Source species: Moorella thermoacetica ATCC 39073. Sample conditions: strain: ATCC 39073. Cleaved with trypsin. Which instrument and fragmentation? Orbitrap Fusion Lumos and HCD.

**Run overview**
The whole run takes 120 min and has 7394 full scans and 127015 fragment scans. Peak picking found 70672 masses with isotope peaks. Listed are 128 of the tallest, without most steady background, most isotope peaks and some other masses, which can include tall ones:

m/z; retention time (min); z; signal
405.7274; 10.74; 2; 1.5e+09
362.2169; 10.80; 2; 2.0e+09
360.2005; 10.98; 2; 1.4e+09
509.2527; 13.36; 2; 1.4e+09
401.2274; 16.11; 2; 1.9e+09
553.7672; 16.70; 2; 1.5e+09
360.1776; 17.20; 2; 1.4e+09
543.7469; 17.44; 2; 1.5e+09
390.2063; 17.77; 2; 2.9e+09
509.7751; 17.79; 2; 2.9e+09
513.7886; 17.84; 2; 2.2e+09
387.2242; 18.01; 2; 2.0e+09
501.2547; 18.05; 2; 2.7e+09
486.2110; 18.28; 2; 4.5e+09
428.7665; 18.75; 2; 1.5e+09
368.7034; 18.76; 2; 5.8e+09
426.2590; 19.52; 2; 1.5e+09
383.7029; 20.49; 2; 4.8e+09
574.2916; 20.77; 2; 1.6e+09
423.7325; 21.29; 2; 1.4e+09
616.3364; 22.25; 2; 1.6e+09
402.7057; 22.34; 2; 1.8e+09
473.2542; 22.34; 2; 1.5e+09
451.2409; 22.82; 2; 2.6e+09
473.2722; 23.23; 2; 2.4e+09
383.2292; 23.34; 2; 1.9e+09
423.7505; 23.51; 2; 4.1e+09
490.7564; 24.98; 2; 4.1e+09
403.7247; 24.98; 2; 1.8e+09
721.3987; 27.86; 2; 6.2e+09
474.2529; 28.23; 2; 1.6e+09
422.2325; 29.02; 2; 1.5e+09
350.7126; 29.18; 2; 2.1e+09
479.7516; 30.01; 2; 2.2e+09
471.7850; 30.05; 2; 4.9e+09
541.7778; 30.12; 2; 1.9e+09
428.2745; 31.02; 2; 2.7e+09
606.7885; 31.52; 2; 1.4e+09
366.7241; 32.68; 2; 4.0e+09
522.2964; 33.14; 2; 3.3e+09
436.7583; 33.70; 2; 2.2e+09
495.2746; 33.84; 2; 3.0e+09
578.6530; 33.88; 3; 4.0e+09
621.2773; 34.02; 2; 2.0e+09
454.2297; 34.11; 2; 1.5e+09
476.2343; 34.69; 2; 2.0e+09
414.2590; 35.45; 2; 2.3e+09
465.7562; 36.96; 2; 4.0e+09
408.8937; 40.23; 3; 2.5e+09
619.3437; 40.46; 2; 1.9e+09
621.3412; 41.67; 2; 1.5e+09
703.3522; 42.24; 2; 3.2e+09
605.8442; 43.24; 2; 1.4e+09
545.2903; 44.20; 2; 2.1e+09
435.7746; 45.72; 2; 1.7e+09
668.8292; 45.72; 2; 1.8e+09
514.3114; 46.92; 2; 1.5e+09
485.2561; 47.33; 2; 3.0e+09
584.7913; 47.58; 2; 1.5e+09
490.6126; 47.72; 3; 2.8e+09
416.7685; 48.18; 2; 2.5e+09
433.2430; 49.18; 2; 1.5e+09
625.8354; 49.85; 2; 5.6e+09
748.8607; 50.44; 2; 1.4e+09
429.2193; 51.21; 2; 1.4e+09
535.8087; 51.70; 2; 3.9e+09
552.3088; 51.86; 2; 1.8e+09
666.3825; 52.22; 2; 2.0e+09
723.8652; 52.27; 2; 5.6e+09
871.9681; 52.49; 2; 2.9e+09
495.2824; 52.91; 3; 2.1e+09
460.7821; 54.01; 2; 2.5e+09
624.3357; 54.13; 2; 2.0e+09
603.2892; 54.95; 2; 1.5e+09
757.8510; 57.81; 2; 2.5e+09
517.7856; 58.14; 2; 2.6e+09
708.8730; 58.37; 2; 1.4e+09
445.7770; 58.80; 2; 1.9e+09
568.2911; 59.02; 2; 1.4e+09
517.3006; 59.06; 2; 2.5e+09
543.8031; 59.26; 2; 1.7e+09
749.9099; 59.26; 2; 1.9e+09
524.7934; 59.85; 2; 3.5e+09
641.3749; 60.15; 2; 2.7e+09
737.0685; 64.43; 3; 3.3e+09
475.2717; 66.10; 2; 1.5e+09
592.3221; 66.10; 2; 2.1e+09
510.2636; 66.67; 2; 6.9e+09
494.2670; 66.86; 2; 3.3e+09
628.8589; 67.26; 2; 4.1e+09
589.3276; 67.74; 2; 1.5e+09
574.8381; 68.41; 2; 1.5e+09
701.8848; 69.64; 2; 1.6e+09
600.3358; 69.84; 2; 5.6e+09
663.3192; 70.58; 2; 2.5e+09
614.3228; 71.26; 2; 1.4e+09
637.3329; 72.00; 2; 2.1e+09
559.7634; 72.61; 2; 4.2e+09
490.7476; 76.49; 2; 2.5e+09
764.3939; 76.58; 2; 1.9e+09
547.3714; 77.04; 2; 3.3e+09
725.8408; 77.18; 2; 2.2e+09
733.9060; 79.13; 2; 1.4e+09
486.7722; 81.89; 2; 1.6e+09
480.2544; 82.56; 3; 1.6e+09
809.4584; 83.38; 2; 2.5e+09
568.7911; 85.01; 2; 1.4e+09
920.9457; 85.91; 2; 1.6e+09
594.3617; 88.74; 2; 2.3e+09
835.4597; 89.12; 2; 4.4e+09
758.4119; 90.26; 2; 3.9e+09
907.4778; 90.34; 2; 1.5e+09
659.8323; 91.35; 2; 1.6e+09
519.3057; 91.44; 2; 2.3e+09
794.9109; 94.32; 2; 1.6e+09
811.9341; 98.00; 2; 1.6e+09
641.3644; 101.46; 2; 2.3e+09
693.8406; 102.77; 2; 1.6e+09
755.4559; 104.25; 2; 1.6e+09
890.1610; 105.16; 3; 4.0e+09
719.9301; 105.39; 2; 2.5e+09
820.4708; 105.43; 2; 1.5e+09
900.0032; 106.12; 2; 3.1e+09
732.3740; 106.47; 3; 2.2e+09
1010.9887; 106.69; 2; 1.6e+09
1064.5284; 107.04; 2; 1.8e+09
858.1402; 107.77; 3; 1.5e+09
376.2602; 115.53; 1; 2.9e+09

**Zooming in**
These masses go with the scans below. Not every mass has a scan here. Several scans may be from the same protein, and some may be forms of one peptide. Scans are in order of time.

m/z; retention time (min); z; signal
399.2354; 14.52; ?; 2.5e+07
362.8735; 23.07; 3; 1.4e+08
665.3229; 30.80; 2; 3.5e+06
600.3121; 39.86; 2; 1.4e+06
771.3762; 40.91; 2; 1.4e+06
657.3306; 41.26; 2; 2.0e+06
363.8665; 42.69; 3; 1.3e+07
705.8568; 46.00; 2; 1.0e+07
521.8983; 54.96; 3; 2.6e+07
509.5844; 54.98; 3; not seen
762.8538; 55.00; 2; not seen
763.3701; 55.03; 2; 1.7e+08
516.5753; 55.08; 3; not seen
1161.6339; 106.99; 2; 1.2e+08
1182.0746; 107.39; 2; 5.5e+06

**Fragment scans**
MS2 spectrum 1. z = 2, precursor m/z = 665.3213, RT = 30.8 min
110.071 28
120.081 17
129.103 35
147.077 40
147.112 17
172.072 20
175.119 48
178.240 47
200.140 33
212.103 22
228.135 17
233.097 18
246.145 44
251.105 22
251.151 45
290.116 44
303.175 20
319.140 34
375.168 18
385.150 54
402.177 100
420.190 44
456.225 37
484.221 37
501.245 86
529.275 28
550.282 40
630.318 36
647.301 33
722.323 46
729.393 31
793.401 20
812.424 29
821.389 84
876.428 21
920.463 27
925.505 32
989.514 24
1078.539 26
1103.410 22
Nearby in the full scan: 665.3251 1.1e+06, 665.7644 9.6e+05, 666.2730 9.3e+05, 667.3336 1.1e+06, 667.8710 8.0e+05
Sequence: NPELM[Oxidation]VTPEQR - highly likely
From: Radical SAM (Moth_0231, Q2RLX3)
Marked peaks:
175.12: y1
212.10: b2
303.18: y2
529.28: y4
630.32: y5
729.39: y6
812.42: y7-CH4SO
876.43: y7
925.51: y8-CH4SO
989.51: y8

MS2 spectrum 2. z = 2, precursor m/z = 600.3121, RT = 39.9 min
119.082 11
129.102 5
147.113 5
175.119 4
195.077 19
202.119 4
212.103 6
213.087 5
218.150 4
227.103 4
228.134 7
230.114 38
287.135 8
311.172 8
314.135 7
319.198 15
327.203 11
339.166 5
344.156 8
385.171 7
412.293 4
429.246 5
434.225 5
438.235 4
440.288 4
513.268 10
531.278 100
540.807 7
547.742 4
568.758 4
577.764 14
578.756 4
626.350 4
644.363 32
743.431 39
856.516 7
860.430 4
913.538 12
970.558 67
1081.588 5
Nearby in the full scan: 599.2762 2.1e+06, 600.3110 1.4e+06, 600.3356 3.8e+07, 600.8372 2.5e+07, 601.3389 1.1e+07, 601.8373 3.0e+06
Sequence: unknown

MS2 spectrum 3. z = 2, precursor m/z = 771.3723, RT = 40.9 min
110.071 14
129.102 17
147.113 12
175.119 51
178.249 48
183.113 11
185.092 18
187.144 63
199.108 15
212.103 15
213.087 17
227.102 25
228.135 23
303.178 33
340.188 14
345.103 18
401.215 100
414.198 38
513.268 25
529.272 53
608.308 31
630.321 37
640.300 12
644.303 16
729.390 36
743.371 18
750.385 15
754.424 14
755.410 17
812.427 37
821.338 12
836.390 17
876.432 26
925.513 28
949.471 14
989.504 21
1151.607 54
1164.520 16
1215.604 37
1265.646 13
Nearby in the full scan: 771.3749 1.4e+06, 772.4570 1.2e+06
Against scan 1, the neutral mass is about 212.10 Da heavier. Recurring here: scan 1's y1, y2, y4, y5, y6, y7 and y8.
Sequence: DPNPELM[Oxidation]VTPEQR - highly likely
From: Radical SAM (Moth_0231, Q2RLX3)
Marked peaks:
175.12: y1
185.09: a2
213.09: b2
303.18: y2
340.19: internal PEL
529.27: y4
608.31: y10²⁺
630.32: y5
729.39: y6
812.43: y7-CH4SO
876.43: y7
925.51: y8-CH4SO
989.50: y8
1151.61: y10-CH4SO
1215.60: y10
1265.65: y11-CH4SO

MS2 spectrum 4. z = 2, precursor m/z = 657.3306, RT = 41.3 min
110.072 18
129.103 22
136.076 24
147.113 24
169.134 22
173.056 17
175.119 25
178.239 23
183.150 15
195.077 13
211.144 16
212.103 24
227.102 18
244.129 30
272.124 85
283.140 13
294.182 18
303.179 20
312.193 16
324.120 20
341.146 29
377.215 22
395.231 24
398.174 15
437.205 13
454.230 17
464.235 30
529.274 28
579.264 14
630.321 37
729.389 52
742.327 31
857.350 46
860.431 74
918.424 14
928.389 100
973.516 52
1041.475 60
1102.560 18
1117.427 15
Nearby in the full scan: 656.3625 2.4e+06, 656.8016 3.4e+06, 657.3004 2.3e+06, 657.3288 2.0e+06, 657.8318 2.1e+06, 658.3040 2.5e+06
Against scan 1, the neutral mass is about 15.98 Da lighter. Shared peaks include that scan's b2, y1, y2, y4, y5 and y6. Moved by the same mass: that scan's y7 to 860.43, y8 to 973.52.
Sequence: NPELMVTPEQR - almost certain
From: Radical SAM (Moth_0231, Q2RLX3)
Marked peaks:
175.12: y1
195.08: b2-NH3
212.10: b2
303.18: y2
324.12: b3-NH3
341.15: b3
437.21: b4-NH3
454.23: b4
529.27: y4
630.32: y5
729.39: y6
860.43: y7
973.52: y8
1102.56: y9

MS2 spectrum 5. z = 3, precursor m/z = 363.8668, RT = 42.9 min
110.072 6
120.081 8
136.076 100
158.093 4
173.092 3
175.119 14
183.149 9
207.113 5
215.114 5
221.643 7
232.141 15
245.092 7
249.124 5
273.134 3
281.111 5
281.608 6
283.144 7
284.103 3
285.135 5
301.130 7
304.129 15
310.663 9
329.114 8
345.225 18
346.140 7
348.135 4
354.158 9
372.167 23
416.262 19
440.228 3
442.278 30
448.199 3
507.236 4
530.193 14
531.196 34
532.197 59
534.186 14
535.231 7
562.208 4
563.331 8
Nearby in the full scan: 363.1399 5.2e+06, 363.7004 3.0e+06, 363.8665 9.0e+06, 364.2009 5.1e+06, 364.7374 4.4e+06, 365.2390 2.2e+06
Sequence: SFHYIPIGR - almost certain
From: Radical SAM (Moth_0231, Q2RLX3)
Marked peaks:
110.07: H immonium
120.08: F immonium
136.08: Y immonium
158.09: y1-NH3
175.12: y1
207.11: a2
215.11: y2-NH3
221.64: y4²⁺
232.14: y2
273.13: internal HY-CO
285.14: internal FH
301.13: internal HY
345.23: y3
354.16: b3-H2O
372.17: b3
442.28: y4
448.20: internal FHY
507.24: a4
535.23: b4

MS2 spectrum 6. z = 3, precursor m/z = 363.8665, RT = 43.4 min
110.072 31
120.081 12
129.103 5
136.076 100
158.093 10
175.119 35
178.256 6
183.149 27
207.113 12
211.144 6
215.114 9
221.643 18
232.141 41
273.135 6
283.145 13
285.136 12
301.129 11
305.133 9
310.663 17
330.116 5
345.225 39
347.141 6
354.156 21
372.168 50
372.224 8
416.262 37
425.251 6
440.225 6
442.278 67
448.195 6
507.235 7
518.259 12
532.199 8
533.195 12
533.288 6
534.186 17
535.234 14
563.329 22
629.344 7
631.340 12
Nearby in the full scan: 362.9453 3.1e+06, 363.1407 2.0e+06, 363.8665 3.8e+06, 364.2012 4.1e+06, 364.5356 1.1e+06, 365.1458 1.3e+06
Same precursor as scan 5. The peaks in common include scan 5's b3, b4, y1, y2, y3, y4 and y4²⁺.
Sequence: SFHYIPIGR - almost certain
From: Radical SAM (Moth_0231, Q2RLX3)
Marked peaks:
110.07: H immonium
120.08: F immonium
136.08: Y immonium
158.09: y1-NH3
175.12: y1
183.15: internal IP-CO
207.11: a2
211.14: internal IP
215.11: y2-NH3
221.64: y4²⁺
232.14: y2
273.14: internal HY-CO
285.14: internal FH
301.13: internal HY
345.23: y3
354.16: b3-H2O
372.17: b3
425.25: y4-NH3
442.28: y4
448.20: internal FHY
507.24: a4
535.23: b4

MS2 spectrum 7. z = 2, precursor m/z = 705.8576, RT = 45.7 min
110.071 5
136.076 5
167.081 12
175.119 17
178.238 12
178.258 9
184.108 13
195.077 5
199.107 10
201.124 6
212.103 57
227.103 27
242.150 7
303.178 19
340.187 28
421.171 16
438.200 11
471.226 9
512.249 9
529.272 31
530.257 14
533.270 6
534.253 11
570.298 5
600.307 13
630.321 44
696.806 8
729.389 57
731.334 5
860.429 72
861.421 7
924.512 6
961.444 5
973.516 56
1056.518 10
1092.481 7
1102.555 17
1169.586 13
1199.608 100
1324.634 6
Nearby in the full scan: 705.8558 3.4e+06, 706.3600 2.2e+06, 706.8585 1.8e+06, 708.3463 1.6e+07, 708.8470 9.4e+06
Against scan 4, this peptide measures about 97.05 Da heavier. Recurring here: scan 4's y1, y2, y4, y5, y6, y7, y8 and y9. Moved by the same mass: that scan's b3 to 438.20 (b4 here).
Sequence: PNPELMVTPEQR - almost certain
From: Radical SAM (Moth_0231, Q2RLX3)
Marked peaks:
175.12: y1
184.11: a2
195.08: b2-NH3
199.11: internal TP
201.12: internal VT
212.10: b2
227.10: internal PE
303.18: y2
340.19: internal PEL
421.17: b4-NH3
438.20: b4
471.23: internal PELM
512.25: y4-NH3
529.27: y4
533.27: b5-H2O
534.25: b5-NH3
570.30: internal PELMV
600.31: y10²⁺
630.32: y5
729.39: y6
860.43: y7
973.52: y8
1102.56: y9
1199.61: y10

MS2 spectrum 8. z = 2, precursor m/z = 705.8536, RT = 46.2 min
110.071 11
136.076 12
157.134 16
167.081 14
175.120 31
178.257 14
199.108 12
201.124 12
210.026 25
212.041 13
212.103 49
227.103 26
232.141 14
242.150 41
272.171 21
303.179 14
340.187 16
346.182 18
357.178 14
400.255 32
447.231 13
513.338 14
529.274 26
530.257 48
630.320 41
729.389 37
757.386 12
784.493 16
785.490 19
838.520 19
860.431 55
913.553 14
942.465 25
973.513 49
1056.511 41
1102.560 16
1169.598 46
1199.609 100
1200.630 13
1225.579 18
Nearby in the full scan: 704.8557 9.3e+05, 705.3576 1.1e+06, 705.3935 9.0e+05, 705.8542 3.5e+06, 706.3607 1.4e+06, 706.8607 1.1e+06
Same precursor as scan 7. Recurring here: scan 7's y2, y4, y5, y6, y7, y8, y9 and y10.
Sequence: PNPELMVTPEQR - almost certain
From: Radical SAM (Moth_0231, Q2RLX3)
Marked peaks:
175.12: y1
199.11: internal TP
201.12: internal VT
212.10: b2
227.10: internal PE
303.18: y2
340.19: internal PEL
529.27: y4
630.32: y5
729.39: y6
860.43: y7
973.51: y8
1102.56: y9
1199.61: y10

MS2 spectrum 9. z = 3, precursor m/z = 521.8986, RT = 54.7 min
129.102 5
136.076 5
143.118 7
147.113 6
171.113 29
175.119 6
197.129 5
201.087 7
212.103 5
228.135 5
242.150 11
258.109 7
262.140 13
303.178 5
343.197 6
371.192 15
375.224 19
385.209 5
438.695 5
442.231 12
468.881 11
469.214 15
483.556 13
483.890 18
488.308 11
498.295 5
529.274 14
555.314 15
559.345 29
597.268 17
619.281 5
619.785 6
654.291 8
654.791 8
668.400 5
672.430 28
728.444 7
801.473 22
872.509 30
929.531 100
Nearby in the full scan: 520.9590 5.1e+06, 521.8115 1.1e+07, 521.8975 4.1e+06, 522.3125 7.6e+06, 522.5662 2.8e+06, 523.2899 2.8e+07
Sequence: DPNPELMVTPEQR, carrying a calcium ion in place of two protons (+37.947 Da) at an undetermined site - about even
From: Radical SAM (Moth_0231, Q2RLX3), if the peptide is right
Marked peaks:
175.12: y1
303.18: y2
483.56: y12³⁺
483.89: y12³⁺ iso1
529.27: y4
619.28: y10²⁺
619.79: y10²⁺ iso1

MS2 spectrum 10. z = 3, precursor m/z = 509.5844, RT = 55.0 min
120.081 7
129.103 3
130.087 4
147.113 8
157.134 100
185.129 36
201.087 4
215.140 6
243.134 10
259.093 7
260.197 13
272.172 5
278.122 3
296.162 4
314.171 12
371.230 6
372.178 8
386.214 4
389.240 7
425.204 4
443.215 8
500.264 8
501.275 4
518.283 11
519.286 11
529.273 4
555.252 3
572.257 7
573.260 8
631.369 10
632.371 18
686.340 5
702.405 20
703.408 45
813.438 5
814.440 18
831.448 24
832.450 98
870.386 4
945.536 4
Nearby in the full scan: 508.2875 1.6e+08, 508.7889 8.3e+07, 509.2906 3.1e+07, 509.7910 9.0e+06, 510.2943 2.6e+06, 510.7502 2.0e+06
Sequence: DPNPELMVTPEQR via the M+1 peak - about even
From: Radical SAM (Moth_0231, Q2RLX3), if the peptide is right
Marked peaks:
529.27: y4

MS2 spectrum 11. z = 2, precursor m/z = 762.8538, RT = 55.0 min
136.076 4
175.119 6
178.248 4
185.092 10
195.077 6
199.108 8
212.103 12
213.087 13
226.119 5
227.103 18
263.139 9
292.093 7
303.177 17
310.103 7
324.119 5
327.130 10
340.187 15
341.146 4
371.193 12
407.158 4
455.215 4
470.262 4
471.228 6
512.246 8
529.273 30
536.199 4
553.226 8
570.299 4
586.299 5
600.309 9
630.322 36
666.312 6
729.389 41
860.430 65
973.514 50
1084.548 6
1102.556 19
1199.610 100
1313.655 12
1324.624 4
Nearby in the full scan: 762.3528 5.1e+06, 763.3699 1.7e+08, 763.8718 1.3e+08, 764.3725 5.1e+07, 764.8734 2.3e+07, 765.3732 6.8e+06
Sequence: no reliable match

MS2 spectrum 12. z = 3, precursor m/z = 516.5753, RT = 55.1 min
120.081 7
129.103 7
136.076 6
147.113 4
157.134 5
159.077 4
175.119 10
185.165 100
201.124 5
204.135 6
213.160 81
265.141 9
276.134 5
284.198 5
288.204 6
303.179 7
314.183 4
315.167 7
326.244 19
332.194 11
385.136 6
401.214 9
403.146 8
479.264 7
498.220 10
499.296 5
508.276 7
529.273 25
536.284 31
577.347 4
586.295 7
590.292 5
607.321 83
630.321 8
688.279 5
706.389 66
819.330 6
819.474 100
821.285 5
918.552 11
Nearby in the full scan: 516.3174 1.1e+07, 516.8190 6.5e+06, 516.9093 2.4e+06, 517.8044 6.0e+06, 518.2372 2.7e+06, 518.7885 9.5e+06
Sequence: DPNPELMVTPEQR with a sodium ion in place of a proton (+21.982 Da); the site is not settled - about even
From: Radical SAM (Moth_0231, Q2RLX3), if the peptide is right
Marked peaks:
175.12: y1
265.14: y4²⁺
303.18: y2
529.27: y4
630.32: y5
819.33: b7

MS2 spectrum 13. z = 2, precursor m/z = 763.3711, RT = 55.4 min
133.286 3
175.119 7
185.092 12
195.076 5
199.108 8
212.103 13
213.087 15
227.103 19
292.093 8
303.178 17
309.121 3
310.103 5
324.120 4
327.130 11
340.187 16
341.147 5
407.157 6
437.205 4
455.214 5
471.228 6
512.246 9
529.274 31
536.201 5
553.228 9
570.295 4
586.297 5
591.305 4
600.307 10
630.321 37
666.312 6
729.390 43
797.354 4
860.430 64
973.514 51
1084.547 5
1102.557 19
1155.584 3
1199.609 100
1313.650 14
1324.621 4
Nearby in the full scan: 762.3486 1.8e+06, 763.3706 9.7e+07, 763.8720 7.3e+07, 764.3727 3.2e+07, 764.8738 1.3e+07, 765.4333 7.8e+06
Relative to scan 3, this peptide measures about 16.00 Da lighter. Recurring here: that scan's b2, y1, y2, y4, y5 and y6. Moved by the same mass, divided by the ion's charge: scan 3's y7 to 860.43, y8 to 973.51, y10 to 1199.61, y10²⁺ to 600.31.
Sequence: DPNPELMVTPEQR - almost certain
From: Radical SAM (Moth_0231, Q2RLX3)
Marked peaks:
175.12: y1
185.09: a2
195.08: b2-H2O
199.11: internal TP
212.10: internal PN
213.09: b2
227.10: internal PE
303.18: y2
309.12: b3-H2O
310.10: b3-NH3
327.13: b3
340.19: internal PEL
341.15: internal NPE
407.16: b4-NH3
471.23: internal PELM
512.25: y4-NH3
529.27: y4
536.20: b5-NH3
553.23: b5
570.30: internal PELMV
591.31: y10-H2O²⁺
600.31: y10²⁺
630.32: y5
666.31: b6
729.39: y6
797.35: b7
860.43: y7
973.51: y8
1084.55: y9-H2O
1102.56: y9
1199.61: y10
1313.65: y11

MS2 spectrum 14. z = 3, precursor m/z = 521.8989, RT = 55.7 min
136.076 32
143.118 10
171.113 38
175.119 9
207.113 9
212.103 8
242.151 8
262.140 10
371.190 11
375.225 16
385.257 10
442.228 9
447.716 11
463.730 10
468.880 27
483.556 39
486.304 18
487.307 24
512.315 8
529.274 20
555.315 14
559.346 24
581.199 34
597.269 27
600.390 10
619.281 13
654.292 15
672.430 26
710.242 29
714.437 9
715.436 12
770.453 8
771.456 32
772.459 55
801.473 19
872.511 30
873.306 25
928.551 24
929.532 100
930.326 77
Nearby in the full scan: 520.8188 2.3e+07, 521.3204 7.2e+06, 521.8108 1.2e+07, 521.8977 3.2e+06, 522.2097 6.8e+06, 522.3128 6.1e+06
Sequence: DPNPELMVTPEQR + a calcium ion in place of two protons (+37.947 Da) (site open) - about even
From: Radical SAM (Moth_0231, Q2RLX3), if the peptide is right
Marked peaks:
175.12: y1
483.56: y12³⁺
529.27: y4
619.28: y10²⁺

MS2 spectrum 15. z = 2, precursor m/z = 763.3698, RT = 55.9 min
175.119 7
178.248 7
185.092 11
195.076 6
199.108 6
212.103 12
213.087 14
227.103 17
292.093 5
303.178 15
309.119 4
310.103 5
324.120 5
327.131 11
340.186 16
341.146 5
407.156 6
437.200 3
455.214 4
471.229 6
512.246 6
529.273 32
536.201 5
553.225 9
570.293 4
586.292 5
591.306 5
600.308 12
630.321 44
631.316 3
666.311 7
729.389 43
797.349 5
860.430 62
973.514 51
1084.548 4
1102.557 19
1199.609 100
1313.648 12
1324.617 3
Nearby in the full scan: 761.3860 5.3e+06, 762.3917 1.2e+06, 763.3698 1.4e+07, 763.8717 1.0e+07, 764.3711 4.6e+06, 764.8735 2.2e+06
The same precursor as scan 13. Recurring here: scan 13's y5, y6, y7, y8, y9, y10, y10²⁺ and y11.
Sequence: DPNPELMVTPEQR - almost certain
From: Radical SAM (Moth_0231, Q2RLX3)
Marked peaks:
175.12: y1
185.09: a2
195.08: b2-H2O
199.11: internal TP
212.10: internal PN
213.09: b2
227.10: internal PE
303.18: y2
309.12: b3-H2O
310.10: b3-NH3
327.13: b3
340.19: internal PEL
341.15: internal NPE
407.16: b4-NH3
471.23: internal PELM
512.25: y4-NH3
529.27: y4
536.20: b5-NH3
553.23: b5
570.29: internal PELMV
591.31: y10-H2O²⁺
600.31: y10²⁺
630.32: y5
666.31: b6
729.39: y6
797.35: b7
860.43: y7
973.51: y8
1084.55: y9-H2O
1102.56: y9
1199.61: y10
1313.65: y11

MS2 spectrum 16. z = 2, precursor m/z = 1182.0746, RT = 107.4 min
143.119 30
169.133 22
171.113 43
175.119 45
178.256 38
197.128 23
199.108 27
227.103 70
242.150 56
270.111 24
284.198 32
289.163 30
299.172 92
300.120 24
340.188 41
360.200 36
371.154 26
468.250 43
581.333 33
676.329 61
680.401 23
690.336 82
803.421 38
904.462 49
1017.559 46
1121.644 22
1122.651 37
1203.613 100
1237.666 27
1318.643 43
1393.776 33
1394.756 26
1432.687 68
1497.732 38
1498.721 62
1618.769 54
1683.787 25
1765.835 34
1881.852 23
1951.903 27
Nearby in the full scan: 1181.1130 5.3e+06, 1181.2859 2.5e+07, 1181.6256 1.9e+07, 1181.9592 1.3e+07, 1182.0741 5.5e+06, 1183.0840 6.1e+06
Sequence: GLQIADFWNDGELTLGC[Carbamidomethyl]IAGGR - almost certain
From: Radical SAM (Moth_0231, Q2RLX3)
Marked peaks:
143.12: a2
171.11: b2
175.12: y1
242.15: internal LQ
289.16: y3
299.17: b3
360.20: y4
690.34: y7
803.42: y8
904.46: y9
1017.56: y10
1203.61: y12
1318.64: y13
1432.69: y14
1618.77: y15
1765.84: y16
1951.90: y18

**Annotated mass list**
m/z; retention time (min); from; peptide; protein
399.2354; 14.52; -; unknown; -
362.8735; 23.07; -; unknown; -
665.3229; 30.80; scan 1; NPELM[Oxidation]VTPEQR; Radical SAM (Q2RLX3)
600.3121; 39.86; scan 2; unknown; -
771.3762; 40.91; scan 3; DPNPELM[Oxidation]VTPEQR; Radical SAM (Q2RLX3)
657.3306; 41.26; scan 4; NPELMVTPEQR; Radical SAM (Q2RLX3)
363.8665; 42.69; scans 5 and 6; SFHYIPIGR; Radical SAM (Q2RLX3)
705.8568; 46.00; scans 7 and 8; PNPELMVTPEQR; Radical SAM (Q2RLX3)
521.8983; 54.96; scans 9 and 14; DPNPELMVTPEQR with a calcium ion in place of two protons (+37.947 Da); the site is not settled (only a guess); Radical SAM (Q2RLX3), if the peptide is right
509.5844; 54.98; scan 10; DPNPELMVTPEQR via the M+1 peak (uncertain); Radical SAM (Q2RLX3), if the peptide is right
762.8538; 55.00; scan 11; unknown; -
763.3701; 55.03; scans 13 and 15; DPNPELMVTPEQR; Radical SAM (Q2RLX3)
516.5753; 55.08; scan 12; DPNPELMVTPEQR with a sodium ion in place of a proton (+21.982 Da) (unlocalised) (only a guess); Radical SAM (Q2RLX3), if the peptide is right
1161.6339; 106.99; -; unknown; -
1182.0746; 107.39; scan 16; GLQIADFWNDGELTLGC[Carbamidomethyl]IAGGR; Radical SAM (Q2RLX3)

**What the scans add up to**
- Scans 1, 3, 4, 5, 6, 7, 8, 13, 15 and 16: 5 peptides of Radical SAM (Moth_0231, Q2RLX3). These scans cover residues 300-321 and 336-357 of its 479 residues. Scans 9, 10, 12 and 14 may belong here too.